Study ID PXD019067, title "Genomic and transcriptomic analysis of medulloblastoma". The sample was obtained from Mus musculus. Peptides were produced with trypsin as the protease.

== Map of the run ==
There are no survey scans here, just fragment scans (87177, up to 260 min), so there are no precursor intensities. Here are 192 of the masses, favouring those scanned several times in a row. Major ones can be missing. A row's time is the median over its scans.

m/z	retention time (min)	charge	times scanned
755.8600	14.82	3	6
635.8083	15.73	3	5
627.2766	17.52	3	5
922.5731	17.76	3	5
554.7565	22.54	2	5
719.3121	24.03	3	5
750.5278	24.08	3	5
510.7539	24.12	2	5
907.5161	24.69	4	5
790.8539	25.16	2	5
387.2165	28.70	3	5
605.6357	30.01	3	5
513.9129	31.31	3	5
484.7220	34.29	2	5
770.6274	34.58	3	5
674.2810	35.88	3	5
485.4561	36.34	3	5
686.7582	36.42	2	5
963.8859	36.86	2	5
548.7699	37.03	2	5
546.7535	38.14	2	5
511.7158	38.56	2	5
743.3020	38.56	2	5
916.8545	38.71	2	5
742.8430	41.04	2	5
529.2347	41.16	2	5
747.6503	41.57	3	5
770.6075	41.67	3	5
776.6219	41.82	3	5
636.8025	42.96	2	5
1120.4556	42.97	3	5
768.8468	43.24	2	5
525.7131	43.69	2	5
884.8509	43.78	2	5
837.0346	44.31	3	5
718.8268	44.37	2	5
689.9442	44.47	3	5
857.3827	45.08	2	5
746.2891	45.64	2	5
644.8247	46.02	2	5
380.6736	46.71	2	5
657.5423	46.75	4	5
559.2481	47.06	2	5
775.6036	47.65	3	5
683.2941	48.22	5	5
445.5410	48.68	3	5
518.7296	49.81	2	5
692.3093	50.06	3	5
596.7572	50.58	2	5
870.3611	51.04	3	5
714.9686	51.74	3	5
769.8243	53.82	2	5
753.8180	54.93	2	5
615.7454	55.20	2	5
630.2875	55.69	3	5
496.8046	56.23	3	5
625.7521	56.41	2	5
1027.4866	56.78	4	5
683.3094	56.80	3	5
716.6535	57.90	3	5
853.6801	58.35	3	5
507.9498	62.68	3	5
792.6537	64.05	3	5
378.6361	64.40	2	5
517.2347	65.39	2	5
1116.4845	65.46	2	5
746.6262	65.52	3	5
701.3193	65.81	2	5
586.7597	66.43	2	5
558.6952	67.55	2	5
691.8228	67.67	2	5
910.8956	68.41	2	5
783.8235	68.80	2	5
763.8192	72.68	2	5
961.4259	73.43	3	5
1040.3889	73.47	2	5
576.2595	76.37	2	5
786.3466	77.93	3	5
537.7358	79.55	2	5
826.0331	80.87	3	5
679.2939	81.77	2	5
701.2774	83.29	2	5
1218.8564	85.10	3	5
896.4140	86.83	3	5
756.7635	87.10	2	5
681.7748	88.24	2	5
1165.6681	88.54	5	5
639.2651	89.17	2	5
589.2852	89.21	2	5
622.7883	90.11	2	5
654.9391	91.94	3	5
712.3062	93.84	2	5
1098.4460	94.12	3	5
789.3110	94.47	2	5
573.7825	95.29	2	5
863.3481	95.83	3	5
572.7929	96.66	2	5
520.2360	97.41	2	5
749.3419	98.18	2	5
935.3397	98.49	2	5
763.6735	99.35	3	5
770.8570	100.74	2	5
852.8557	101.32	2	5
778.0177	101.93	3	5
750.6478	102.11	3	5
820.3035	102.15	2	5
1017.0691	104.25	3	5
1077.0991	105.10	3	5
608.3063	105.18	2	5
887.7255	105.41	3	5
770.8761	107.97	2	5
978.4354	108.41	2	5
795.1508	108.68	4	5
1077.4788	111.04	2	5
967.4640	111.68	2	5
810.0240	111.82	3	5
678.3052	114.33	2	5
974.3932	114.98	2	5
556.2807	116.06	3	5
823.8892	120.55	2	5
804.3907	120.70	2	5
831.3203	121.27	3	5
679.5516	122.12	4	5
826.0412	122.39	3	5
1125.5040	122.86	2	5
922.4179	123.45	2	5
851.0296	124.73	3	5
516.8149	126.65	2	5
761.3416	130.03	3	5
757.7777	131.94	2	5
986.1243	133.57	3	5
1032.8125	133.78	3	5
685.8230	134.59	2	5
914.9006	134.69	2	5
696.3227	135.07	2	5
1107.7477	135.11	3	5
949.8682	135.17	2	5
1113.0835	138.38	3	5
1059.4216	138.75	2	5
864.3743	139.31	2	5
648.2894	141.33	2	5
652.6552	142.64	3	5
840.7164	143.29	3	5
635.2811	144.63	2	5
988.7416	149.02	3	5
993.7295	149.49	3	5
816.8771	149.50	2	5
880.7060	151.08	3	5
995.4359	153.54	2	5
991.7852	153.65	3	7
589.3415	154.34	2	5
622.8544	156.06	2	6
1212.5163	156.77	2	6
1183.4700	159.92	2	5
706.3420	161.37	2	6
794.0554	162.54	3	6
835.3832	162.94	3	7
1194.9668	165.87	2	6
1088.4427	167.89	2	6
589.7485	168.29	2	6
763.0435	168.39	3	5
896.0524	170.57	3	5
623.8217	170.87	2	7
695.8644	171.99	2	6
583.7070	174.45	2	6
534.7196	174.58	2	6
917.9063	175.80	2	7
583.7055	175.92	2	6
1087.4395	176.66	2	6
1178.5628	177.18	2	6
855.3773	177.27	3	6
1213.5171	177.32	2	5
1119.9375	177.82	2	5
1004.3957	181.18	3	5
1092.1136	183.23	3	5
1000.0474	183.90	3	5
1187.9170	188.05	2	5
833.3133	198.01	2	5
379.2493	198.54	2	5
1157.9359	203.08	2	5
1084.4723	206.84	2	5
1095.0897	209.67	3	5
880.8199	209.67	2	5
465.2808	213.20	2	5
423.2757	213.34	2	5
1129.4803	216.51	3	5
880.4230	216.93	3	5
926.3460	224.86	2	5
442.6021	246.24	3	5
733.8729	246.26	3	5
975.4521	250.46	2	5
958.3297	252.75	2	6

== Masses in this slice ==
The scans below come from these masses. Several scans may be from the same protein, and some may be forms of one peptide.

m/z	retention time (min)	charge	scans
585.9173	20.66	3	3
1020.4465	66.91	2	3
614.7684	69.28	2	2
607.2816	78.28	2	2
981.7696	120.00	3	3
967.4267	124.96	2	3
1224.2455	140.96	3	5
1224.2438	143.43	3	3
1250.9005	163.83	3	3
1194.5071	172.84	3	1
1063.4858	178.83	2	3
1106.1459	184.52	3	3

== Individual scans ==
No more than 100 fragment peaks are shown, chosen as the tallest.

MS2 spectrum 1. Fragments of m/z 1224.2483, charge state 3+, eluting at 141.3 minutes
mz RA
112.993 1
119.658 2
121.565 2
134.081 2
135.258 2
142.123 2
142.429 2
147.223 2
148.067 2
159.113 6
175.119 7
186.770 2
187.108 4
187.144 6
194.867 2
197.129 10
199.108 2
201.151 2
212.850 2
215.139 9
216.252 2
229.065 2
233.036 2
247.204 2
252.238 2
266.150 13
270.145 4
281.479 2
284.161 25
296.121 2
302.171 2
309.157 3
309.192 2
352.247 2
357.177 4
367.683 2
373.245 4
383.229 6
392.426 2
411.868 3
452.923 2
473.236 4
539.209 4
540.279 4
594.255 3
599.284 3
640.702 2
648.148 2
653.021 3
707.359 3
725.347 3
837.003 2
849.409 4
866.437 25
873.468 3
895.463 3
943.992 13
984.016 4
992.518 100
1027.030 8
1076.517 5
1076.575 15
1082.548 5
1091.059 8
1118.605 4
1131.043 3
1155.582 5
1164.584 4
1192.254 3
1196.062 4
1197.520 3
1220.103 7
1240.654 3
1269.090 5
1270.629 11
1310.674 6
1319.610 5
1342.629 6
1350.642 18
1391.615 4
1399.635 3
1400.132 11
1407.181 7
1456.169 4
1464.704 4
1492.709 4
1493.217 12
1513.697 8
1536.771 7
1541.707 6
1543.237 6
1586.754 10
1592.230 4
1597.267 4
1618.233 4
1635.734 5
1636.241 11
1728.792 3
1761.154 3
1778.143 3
Sequence: ITSVSTGNLC[+57.0215]TEEQS[+79.9663]PPPRPEAYPIPTQTYTR
Certainty: firm
From: Afadin (Afdn, Q9QZQ1)
Peak identities:
  159.113 int(SV-CO)
  175.119 y1
  187.108 int(SV)
  187.144 a2
  197.129 b2-H2O
  199.108 int(PT)
  215.139 b2
  284.161 b3-H2O
  302.171 b3
  383.229 b4-H2O
  540.279 y4
  849.409 y7-NH3
  866.437 y7
  873.468 b9
  895.463 y15 2+
  943.992 y16 2+
  992.518 y17 2+
  1027.030 y18-H3PO4 2+
  1076.575 y9
  1091.059 y19-H3PO4 2+
  1131.043 y19-H2O 2+
  1155.582 y20-H3PO4 2+
  1196.062 y20-NH3 2+
  1220.103 y21-H3PO4 2+
  1269.090 y21 2+
  1270.629 y22-H3PO4 2+
  1310.674 y11
  1319.610 y22 2+
  1350.642 y23-H3PO4 2+
  1399.635 y23 2+
  1407.181 y24-H3PO4 2+
  1456.169 y24 2+
  1492.709 y26-H3PO4 2+
  1493.217 y26-H3PO4 2+ 13C
  1536.771 y13
  1541.707 y26 2+
  1543.237 y27-H3PO4 2+
  1586.754 y28-H3PO4 2+
  1592.230 y27 2+
  1635.734 y28 2+
  1636.241 y28 2+ 13C
  1728.792 y30 2+

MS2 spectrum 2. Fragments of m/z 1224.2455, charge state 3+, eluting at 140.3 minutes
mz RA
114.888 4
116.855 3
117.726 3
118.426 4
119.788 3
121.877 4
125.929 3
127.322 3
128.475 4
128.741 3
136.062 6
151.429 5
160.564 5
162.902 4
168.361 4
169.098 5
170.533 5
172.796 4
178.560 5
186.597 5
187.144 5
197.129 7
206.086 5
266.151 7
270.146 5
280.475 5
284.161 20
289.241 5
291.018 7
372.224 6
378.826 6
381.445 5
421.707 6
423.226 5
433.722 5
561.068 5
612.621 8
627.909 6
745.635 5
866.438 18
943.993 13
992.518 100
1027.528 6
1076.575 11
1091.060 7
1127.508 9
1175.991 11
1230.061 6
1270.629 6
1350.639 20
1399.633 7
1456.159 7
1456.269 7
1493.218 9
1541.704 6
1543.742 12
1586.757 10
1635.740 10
The same precursor as scan 1. Recurring here: scan 1's y7, y9, y16 2+, y17 2+, y23 2+, y24 2+, y26 2+ and y28 2+.
Sequence: ITSVSTGNLC[+57.0215]TEEQS[+79.9663]PPPRPEAYPIPTQTYTR
Certainty: good
From: Afadin (Afdn, Q9QZQ1)
Peak identities:
  187.144 a2
  197.129 b2-H2O
  284.161 b3-H2O
  433.722 y7 2+
  866.438 y7
  943.993 y16 2+
  992.518 y17 2+
  1076.575 y9
  1091.060 y19-H3PO4 2+
  1270.629 y22-H3PO4 2+
  1350.639 y23-H3PO4 2+
  1399.633 y23 2+
  1456.159 y24 2+
  1541.704 y26 2+
  1586.757 y28-H3PO4 2+
  1635.740 y28 2+

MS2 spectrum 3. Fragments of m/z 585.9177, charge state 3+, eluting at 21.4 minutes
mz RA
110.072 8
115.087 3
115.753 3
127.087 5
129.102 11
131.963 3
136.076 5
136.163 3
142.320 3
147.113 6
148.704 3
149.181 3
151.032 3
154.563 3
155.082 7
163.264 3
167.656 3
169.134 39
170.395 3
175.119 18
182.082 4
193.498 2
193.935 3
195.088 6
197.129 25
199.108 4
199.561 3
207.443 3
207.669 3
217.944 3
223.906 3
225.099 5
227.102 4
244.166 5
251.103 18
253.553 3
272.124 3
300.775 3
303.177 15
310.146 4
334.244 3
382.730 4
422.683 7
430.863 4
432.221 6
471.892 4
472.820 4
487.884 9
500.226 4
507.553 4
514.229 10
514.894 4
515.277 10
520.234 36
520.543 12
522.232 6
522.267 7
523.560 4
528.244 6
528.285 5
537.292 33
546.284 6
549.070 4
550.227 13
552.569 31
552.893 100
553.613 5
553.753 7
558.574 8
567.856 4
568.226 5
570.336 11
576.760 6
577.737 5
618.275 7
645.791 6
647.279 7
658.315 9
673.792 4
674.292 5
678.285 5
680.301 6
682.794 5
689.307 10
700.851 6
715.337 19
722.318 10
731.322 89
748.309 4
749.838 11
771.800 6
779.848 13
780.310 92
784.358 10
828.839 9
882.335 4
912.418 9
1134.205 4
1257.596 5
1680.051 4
Sequence: VPPEEGHQS[+79.9663]GPEEQR
Certainty: firm
From: Capping protein-inhibiting regulator of actin dynamics (Cracd, Q5PR69)
Peak identities:
  110.072 immonium H
  169.134 a2
  175.119 y1
  197.129 b2
  303.177 y2
  432.221 y3
  520.543 y13 3+
  550.227 int(PEEGH)
  552.893 y14 3+
  553.753 y10-H3PO4 2+
  618.275 y11-H3PO4 2+
  647.279 int(PPEEGH)
  658.315 y5
  678.285 int(PEEGHQ)
  682.794 y12-H3PO4 2+
  715.337 y6
  731.322 y13-H3PO4 2+
  771.800 y13-NH3 2+
  779.848 y14-H3PO4 2+
  780.310 y13 2+
  784.358 y7-H3PO4
  828.839 y14 2+
  882.335 y7
  912.418 y8-H3PO4

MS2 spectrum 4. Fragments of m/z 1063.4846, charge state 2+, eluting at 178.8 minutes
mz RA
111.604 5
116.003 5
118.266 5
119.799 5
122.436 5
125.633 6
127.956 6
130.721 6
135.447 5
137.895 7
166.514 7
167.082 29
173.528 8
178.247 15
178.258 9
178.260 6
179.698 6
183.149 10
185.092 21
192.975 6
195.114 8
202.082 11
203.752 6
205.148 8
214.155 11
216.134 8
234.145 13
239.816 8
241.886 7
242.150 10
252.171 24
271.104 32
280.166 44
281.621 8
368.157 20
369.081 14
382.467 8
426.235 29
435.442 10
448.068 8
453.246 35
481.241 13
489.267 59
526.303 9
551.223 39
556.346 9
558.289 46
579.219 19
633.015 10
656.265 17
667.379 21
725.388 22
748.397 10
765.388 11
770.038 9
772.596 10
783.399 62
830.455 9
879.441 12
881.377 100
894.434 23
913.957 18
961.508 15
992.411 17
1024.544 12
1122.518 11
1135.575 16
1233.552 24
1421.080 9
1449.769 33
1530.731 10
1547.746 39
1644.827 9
Sequence: SNS[+79.9663]PLPSIQLQPQS[+79.9663]PSASK
Certainty: firm
From: Protocadherin 1 (Pcdh1, F7BJK1)
Peak identities:
  167.082 int(PS-H2O)
  185.092 int(PS)
  202.082 b2
  214.155 int(IQ-CO)
  216.134 y2-H2O
  234.145 y2
  242.150 int(IQ)
  271.104 b3-H3PO4
  368.157 b4-H3PO4
  369.081 b3
  426.235 int(PSIQ)
  481.241 b5-H3PO4
  489.267 y5
  551.223 a5
  558.289 y6-H3PO4
  579.219 b5
  656.265 y6
  667.379 int(PSIQLQ)
  725.388 y14-H3PO4 2+
  783.399 y8-H3PO4
  830.455 y16-H3PO4 2+
  879.441 y16 2+
  881.377 y8
  913.957 y17-H3PO4 2+
  992.411 y9-NH3
  1024.544 y10-H3PO4
  1122.518 y10
  1233.552 y11-NH3
  1449.769 y14-H3PO4
  1530.731 y14-NH3
  1547.746 y14

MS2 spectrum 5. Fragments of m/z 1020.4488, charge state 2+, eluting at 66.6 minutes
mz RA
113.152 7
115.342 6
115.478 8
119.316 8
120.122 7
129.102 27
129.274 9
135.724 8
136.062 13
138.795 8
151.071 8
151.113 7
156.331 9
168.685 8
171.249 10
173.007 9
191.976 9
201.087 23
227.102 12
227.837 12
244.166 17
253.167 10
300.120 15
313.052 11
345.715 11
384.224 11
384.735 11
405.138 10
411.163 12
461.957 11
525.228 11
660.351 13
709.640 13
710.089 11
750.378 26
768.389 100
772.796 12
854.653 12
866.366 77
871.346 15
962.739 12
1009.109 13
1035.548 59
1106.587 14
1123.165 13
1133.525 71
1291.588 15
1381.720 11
Sequence: AETSESSGSAPAVPEASAS[+79.9663]PK
Certainty: good
From: Methyl-CpG-binding protein 2 (Mecp2, Q9Z2D6)
Peak identities:
  129.102 y1-H2O
  201.087 b2
  227.102 int(PE)
  244.166 y2
  384.224 y4-H3PO4
  411.163 y3
  768.389 y8-H3PO4
  866.366 y8
  1035.548 y11-H3PO4
  1106.587 y12-H3PO4
  1133.525 y11
  1291.588 y13

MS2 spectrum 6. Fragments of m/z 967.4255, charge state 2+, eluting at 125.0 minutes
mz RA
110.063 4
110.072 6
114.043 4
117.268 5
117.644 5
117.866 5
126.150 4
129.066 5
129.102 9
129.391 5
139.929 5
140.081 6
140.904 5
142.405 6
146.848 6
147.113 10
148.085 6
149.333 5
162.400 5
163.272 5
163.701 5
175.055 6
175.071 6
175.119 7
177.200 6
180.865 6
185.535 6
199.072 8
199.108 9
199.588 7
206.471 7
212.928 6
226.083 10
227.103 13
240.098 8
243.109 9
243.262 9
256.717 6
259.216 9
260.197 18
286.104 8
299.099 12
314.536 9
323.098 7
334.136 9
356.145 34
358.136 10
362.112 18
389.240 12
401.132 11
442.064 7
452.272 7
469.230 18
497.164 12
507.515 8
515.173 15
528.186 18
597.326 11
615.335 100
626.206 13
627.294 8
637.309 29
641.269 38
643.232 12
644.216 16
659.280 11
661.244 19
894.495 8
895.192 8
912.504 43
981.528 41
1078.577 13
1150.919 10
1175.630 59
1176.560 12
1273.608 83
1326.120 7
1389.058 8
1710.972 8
Sequence: ESSDNQPPS[+79.9663]PSLPEELK
Certainty: firm
From: Capping protein-inhibiting regulator of actin dynamics (Cracd, Q5PR69)
Peak identities:
  129.102 y1-H2O
  147.113 y1
  175.071 int(SS)
  199.072 b2-H2O
  199.108 int(PE-CO)
  227.103 int(PE)
  243.109 int(NQ)
  260.197 y2
  286.104 b3-H2O
  356.145 int(PEE)
  358.136 int(DNQ)
  362.112 int(PPS[+79.9663])
  389.240 y3
  401.132 b4-H2O
  469.230 int(LPEE)
  515.173 b5-H2O
  597.326 y5-H2O
  615.335 y5
  637.309 y11 2+
  643.232 b6-H2O
  644.216 b6-NH3
  659.280 int(PPS[+79.9663]PSL)
  661.244 b6
  894.495 y8-H2O
  912.504 y8
  981.528 y9-H3PO4
  1078.577 y10-H3PO4
  1175.630 y11-H3PO4
  1176.560 y10
  1273.608 y11

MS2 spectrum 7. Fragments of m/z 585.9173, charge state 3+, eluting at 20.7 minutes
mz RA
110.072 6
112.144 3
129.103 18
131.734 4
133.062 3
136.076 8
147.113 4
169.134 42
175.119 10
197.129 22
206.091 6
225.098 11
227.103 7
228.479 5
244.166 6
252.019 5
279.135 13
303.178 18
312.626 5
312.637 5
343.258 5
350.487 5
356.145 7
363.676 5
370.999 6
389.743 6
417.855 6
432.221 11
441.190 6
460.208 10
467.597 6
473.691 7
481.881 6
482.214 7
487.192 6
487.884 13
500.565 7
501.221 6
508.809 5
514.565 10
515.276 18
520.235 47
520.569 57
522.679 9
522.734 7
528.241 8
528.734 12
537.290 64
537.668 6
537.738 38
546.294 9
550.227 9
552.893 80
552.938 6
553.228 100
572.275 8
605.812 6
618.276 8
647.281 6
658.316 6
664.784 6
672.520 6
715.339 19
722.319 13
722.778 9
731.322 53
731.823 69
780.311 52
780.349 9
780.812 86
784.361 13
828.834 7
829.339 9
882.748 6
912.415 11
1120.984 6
Same precursor as scan 3. Shared peaks include scan 3's y1, y2, y3, y5, y6, y13 2+, y14 2+ and y14 3+.
Sequence: VPPEEGHQS[+79.9663]GPEEQR
Certainty: firm
From: Capping protein-inhibiting regulator of actin dynamics (Cracd, Q5PR69)
Peak identities:
  110.072 immonium H
  169.134 a2
  175.119 y1
  197.129 b2
  303.178 y2
  356.145 int(PEE)
  432.221 y3
  550.227 int(PEEGH)
  552.893 y14 3+
  553.228 y14 3+ 13C
  618.276 y11-H3PO4 2+
  647.281 int(PPEEGH)
  658.316 y5
  715.339 y6
  722.778 y12-H2O 2+
  731.322 y13-H3PO4 2+
  731.823 y13-H3PO4 2+ 13C
  780.311 y13 2+
  780.812 y13 2+ 13C
  784.361 y7-H3PO4
  828.834 y14 2+
  829.339 y14 2+ 13C
  912.415 y8-H3PO4

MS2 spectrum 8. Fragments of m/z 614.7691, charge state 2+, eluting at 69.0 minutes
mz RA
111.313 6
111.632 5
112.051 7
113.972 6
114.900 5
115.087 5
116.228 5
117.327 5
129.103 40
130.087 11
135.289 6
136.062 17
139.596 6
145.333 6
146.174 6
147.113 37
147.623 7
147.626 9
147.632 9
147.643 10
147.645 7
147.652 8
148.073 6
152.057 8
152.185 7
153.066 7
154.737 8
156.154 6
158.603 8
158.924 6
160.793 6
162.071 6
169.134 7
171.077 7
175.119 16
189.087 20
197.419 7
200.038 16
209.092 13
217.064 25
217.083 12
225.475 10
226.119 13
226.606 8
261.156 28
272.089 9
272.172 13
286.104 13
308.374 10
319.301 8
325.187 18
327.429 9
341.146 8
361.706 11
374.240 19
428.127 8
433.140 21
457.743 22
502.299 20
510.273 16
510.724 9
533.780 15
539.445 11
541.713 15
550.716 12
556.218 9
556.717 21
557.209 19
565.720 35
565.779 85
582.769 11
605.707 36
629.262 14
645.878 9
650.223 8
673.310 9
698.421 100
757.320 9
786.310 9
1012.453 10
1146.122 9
Sequence: SES[+79.9663]M[+15.9949]PVQLNK
Certainty: firm
From: TBC1 domain family member 5 (Tbc1d5, Q80XQ2)
Peak identities:
  129.103 y1-H2O
  130.087 y1-NH3
  147.113 y1
  189.087 a2
  217.083 b2
  261.156 y2
  286.104 b3-H3PO4
  325.187 int(PVQ)
  374.240 y3
  433.140 b4-H3PO4
  457.743 y8-H3PO4 2+
  502.299 y4
  565.779 p-H3PO4 2+
  582.769 p-CH4SO 2+
  629.262 b6-H3PO4
  698.421 y6
  757.320 b7-H3PO4
  1012.453 y8

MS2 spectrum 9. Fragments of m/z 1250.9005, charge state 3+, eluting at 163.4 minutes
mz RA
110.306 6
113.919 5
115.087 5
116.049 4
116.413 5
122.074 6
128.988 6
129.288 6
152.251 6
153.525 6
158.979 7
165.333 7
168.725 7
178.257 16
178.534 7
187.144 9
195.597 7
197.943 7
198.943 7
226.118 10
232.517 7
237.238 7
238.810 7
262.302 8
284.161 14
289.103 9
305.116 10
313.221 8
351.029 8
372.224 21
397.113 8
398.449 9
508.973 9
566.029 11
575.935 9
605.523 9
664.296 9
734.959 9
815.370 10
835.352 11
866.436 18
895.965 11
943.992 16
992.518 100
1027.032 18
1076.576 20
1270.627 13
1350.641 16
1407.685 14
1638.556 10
Sequence: ITS[+79.9663]VSTGNLC[+57.0215]TEEQS[+79.9663]PPPRPEAYPIPTQTYTR
Certainty: speculative
Alternatives: ITSVS[+79.9663]TGNLC[+57.0215]TEEQS[+79.9663]PPPRPEAYPIPTQTYTR [speculative]; ITSVST[+79.9663]GNLC[+57.0215]TEEQS[+79.9663]PPPRPEAYPIPTQTYTR [speculative]; IT[+79.9663]SVSTGNLC[+57.0215]TEEQS[+79.9663]PPPRPEAYPIPTQTYTR [speculative]
From: Afadin (Afdn, Q9QZQ1)
Peak identities under the best match:
  187.144 a2
  284.161 b3-H3PO4
  866.436 y7
  943.992 y16 2+
  992.518 y17 2+
  1027.032 y18-H3PO4 2+
  1076.576 y9
  1270.627 y22-H3PO4 2+
  1350.641 y23-H3PO4 2+

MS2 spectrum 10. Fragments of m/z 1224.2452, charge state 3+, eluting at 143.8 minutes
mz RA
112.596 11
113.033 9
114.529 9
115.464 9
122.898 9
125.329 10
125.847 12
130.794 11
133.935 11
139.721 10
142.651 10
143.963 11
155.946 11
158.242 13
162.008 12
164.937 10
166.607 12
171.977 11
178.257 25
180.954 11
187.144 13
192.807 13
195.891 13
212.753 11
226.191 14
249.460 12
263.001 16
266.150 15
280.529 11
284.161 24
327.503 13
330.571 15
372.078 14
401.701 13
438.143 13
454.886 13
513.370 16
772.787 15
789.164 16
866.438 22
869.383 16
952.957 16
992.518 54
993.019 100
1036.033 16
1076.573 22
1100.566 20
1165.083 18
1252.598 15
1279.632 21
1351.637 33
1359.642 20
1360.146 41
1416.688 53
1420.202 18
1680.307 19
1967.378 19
Sequence: ITS[+79.9663]VSTGNLC[+57.0215]TEEQSPPPRPEAYPIPTQTYTR
Certainty: speculative
Alternatives: ITSVS[+79.9663]TGNLC[+57.0215]TEEQSPPPRPEAYPIPTQTYTR [speculative]; IT[+79.9663]SVSTGNLC[+57.0215]TEEQSPPPRPEAYPIPTQTYTR [speculative]; ITSVST[+79.9663]GNLC[+57.0215]TEEQSPPPRPEAYPIPTQTYTR [speculative]
From: Afadin (Afdn, Q9QZQ1), if the peptide is right
Peak identities under the best match:
  187.144 a2
  284.161 b3-H3PO4
  866.438 y7
  992.518 y17 2+
  993.019 y17 2+ 13C
  1036.033 y18 2+
  1076.573 y9
  1279.632 y22 2+
  1359.642 y23 2+
  1360.146 y23 2+ 13C

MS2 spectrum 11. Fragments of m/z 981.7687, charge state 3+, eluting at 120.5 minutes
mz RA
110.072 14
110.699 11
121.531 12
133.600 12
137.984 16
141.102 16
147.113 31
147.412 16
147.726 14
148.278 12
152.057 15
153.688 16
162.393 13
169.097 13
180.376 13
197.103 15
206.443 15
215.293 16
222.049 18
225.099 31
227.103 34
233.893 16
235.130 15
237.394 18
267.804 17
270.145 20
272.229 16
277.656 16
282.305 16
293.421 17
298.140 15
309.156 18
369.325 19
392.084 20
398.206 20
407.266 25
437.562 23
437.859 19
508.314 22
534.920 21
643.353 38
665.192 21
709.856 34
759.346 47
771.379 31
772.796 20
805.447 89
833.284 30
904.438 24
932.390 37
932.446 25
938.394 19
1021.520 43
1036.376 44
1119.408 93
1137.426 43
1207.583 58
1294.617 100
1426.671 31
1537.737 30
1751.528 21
Sequence: HSS[+79.9663]TGDSVGGATPATGSVSGESEPEATFLK
Certainty: tentative
Alternatives: HSST[+79.9663]GDSVGGATPATGSVSGESEPEATFLK [speculative]; HS[+79.9663]STGDSVGGATPATGSVSGESEPEATFLK [speculative]
From: Capping protein-inhibiting regulator of actin dynamics (Cracd, Q5PR69)
Peak identities under the best match:
  110.072 immonium H
  141.102 int(PA-CO)
  147.113 y1
  169.097 int(PA)
  197.103 a2
  225.099 b2
  227.103 int(EP)
  270.145 int(ATP)
  298.140 int(PEA)
  407.266 y3
  508.314 y4
  665.192 b6
  805.447 y7
  833.284 b8-H2O
  938.394 b11-H3PO4
  1021.520 y9
  1036.376 b11
  1119.408 b12-H2O
  1137.426 b12
  1207.583 y11
  1294.617 y12
  1537.737 y15

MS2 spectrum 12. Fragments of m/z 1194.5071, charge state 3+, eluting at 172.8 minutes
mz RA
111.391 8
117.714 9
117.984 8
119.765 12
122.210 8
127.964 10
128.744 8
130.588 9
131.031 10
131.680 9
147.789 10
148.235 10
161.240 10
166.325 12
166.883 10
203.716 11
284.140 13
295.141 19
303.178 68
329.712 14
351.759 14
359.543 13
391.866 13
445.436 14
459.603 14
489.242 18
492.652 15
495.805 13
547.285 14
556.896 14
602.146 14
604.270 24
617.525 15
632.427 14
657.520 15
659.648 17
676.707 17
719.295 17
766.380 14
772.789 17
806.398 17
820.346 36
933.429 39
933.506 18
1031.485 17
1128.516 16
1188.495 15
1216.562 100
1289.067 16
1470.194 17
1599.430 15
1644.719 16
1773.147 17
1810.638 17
Sequence: GKET[+79.9663]PEPLVEEGPQS[+79.9663]PEGESQPWLTDDADQR
Certainty: fair
Alternatives: GKET[+79.9663]PEPLVEEGPQSPEGES[+79.9663]QPWLTDDADQR [speculative]
From: Capping protein-inhibiting regulator of actin dynamics (Cracd, Q5PR69)
Peak identities under the best match:
  303.178 y2
  489.242 y4
  604.270 y5
  719.295 y6
  820.346 y7
  933.429 y8
  933.506 b9-H3PO4
  1031.485 b9
  1188.495 p-H2O 3+
  1216.562 y10

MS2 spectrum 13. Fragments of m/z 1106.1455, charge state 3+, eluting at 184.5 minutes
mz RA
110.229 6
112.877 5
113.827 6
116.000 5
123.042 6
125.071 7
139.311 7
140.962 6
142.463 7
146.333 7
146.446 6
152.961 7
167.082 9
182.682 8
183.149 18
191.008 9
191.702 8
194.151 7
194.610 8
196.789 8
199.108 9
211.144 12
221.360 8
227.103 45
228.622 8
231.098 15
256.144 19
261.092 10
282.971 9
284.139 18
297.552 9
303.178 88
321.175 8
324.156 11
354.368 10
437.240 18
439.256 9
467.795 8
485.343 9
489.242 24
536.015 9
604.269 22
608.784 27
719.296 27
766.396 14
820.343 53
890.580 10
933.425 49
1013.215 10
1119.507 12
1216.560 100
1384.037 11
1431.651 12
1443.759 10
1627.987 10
Sequence: ETPEPLVEEGPQS[+79.9663]PEGESQPWLTDDADQR
Certainty: good
From: Capping protein-inhibiting regulator of actin dynamics (Cracd, Q5PR69)
Peak identities:
  183.149 int(PL-CO)
  199.108 int(TP)
  211.144 int(PL)
  227.103 int(PE)
  231.098 b2
  256.144 int(PW-CO)
  284.139 int(PW)
  303.178 y2
  324.156 int(PEP)
  437.240 int(PEPL)
  439.256 int(EPLV)
  489.242 y4
  604.269 y5
  608.784 y10 2+
  719.296 y6
  766.396 b7
  820.343 y7
  933.425 y8
  1119.507 y9
  1216.560 y10
  1431.651 y12

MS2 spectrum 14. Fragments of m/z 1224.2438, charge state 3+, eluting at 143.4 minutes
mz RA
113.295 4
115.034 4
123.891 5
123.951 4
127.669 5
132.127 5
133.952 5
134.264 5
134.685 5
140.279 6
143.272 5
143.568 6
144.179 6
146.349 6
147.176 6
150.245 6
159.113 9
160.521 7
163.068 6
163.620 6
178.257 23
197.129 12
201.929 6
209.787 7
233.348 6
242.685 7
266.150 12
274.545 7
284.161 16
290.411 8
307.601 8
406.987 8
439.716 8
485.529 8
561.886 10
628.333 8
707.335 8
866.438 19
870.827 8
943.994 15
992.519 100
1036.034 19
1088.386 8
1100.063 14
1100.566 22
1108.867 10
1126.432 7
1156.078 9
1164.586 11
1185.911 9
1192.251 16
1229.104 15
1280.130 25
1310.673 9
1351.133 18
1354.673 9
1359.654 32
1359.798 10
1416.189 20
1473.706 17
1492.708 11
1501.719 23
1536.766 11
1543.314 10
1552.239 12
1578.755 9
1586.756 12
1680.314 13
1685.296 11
The same precursor as scan 2, but 3 min later. A modification may sit on another residue here, which would move the fragments between the two sites. Recurring here: that scan's y7, y16 2+ and y17 2+.
Sequence: ITSVS[+79.9663]TGNLC[+57.0215]TEEQSPPPRPEAYPIPTQTYTR
Certainty: fair
Alternatives: ITS[+79.9663]VSTGNLC[+57.0215]TEEQSPPPRPEAYPIPTQTYTR [speculative]; IT[+79.9663]SVSTGNLC[+57.0215]TEEQSPPPRPEAYPIPTQTYTR [speculative]; ITSVST[+79.9663]GNLC[+57.0215]TEEQSPPPRPEAYPIPTQTYTR [speculative]
From: Afadin (Afdn, Q9QZQ1)
Peak identities under the best match:
  197.129 b2-H2O
  284.161 b3-H2O
  628.333 b7-H3PO4
  866.438 y7
  943.994 y16 2+
  992.519 y17 2+
  1036.034 y18 2+
  1100.063 y19 2+
  1100.566 y19 2+ 13C
  1156.078 y20-NH3 2+
  1164.586 y20 2+
  1229.104 y21 2+
  1310.673 y11
  1351.133 y23-NH3 2+
  1359.654 y23 2+
  1416.189 y24 2+
  1492.708 y26-H2O 2+
  1501.719 y26 2+
  1536.766 y13
  1552.239 y27 2+
  1586.756 y28-H3PO4 2+

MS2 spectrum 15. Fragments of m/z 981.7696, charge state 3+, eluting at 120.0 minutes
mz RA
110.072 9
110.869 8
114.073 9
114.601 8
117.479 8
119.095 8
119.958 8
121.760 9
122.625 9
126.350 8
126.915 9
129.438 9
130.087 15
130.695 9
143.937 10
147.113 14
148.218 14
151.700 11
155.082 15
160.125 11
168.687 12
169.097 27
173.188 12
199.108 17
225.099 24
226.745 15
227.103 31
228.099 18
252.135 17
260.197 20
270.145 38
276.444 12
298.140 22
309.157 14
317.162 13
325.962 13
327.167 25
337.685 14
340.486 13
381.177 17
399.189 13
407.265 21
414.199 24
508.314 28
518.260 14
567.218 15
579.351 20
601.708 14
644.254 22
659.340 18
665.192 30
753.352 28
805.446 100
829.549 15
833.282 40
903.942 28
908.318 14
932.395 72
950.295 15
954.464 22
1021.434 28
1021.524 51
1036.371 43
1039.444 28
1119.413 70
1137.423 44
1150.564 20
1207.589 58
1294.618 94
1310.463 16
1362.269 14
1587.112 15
Sequence: HSS[+79.9663]TGDSVGGATPATGSVSGESEPEATFLK
Certainty: tentative
Alternatives: HSST[+79.9663]GDSVGGATPATGSVSGESEPEATFLK [speculative]; HS[+79.9663]STGDSVGGATPATGSVSGESEPEATFLK [speculative]
From: Capping protein-inhibiting regulator of actin dynamics (Cracd, Q5PR69)
Peak identities under the best match:
  110.072 immonium H
  130.087 y1-NH3
  147.113 y1
  169.097 int(PA)
  199.108 int(TP)
  225.099 b2
  227.103 int(EP)
  252.135 int(ATP-H2O)
  260.197 y2
  270.145 int(ATP)
  298.140 int(PEA)
  327.167 int(GATP)
  399.189 int(PEAT)
  407.265 y3
  414.199 int(PATGS)
  508.314 y4
  567.218 b6-H3PO4
  579.351 y5
  644.254 b14-H2O 2+
  659.340 int(PEATFL)
  665.192 b6
  805.446 y7
  833.282 b8-H2O
  903.942 y18 2+
  908.318 b9
  954.464 y19 2+
  1021.524 y9
  1036.371 b11
  1039.444 b12-H3PO4
  1119.413 b12-H2O
  1137.423 b12
  1150.564 y10
  1207.589 y11
  1294.618 y12

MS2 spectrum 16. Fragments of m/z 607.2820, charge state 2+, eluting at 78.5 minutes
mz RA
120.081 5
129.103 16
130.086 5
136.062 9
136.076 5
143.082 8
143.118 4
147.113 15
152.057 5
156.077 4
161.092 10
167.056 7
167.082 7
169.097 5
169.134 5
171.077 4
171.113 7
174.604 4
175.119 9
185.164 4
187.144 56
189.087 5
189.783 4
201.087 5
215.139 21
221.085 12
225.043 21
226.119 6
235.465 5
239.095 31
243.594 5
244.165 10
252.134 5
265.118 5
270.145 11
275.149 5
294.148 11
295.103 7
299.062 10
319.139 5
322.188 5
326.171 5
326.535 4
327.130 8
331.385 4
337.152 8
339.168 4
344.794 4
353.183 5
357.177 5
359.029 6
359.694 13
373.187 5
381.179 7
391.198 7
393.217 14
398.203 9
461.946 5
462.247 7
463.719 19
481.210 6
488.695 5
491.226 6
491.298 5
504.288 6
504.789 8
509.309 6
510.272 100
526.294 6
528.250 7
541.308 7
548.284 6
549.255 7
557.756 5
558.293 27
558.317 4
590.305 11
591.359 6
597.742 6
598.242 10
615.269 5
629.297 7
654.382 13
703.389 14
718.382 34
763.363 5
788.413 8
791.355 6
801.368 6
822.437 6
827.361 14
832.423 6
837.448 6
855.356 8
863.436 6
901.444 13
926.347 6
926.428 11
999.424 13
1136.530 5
Sequence: TIS[+79.9663]NPEVVM[+15.9949]K
Certainty: firm
From: Afadin (Afdn, Q9QZQ1)
Peak identities:
  129.103 y1-H2O
  130.086 y1-NH3
  147.113 y1
  187.144 a2
  215.139 b2
  294.148 y2
  326.171 int(PEV)
  359.694 y6 2+
  393.217 y3
  398.203 b4-H3PO4
  558.293 p-H3PO4 2+
  654.382 y6-CH4SO
  718.382 y6
  822.437 b8-H3PO4
  832.423 y7
  901.444 y8-H3PO4
  999.424 y8

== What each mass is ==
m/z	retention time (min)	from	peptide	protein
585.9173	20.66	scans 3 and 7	VPPEEGHQS[+79.9663]GPEEQR	Cracd
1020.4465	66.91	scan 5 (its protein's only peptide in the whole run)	AETSESSGSAPAVPEASAS[+79.9663]PK	Mecp2 (rests on one peptide)
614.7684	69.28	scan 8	SES[+79.9663]M[+15.9949]PVQLNK	Tbc1d5
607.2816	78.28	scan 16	TIS[+79.9663]NPEVVM[+15.9949]K	Afdn
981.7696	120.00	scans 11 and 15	HSS[+79.9663]TGDSVGGATPATGSVSGESEPEATFLK (site uncertain)	Cracd
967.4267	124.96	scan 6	ESSDNQPPS[+79.9663]PSLPEELK	Cracd
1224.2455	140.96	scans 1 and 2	ITSVSTGNLC[+57.0215]TEEQS[+79.9663]PPPRPEAYPIPTQTYTR	Afdn
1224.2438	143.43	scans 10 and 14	ITSVS[+79.9663]TGNLC[+57.0215]TEEQSPPPRPEAYPIPTQTYTR (site uncertain)	Afdn
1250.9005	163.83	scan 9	ITS[+79.9663]VSTGNLC[+57.0215]TEEQS[+79.9663]PPPRPEAYPIPTQTYTR (site uncertain)	Afdn
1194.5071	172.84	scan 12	GKET[+79.9663]PEPLVEEGPQS[+79.9663]PEGESQPWLTDDADQR (site uncertain)	Cracd
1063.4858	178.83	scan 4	SNS[+79.9663]PLPSIQLQPQS[+79.9663]PSASK	Pcdh1
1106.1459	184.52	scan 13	ETPEPLVEEGPQS[+79.9663]PEGESQPWLTDDADQR	Cracd

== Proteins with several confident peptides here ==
- Scans 1, 2, 9, 14 and 16: 2 peptides of Afadin (Afdn, Q9QZQ1). These scans cover residues 214-223 and 1197-1228 of its 1820 residues. Scan 10 may belong here too.
- Scans 3, 6, 7, 11, 12, 13 and 15: 5 peptides of Capping protein-inhibiting regulator of actin dynamics (Cracd, Q5PR69). These scans cover residues 301-315, 479-509, 933-962 and 1068-1084 of its 1291 residues.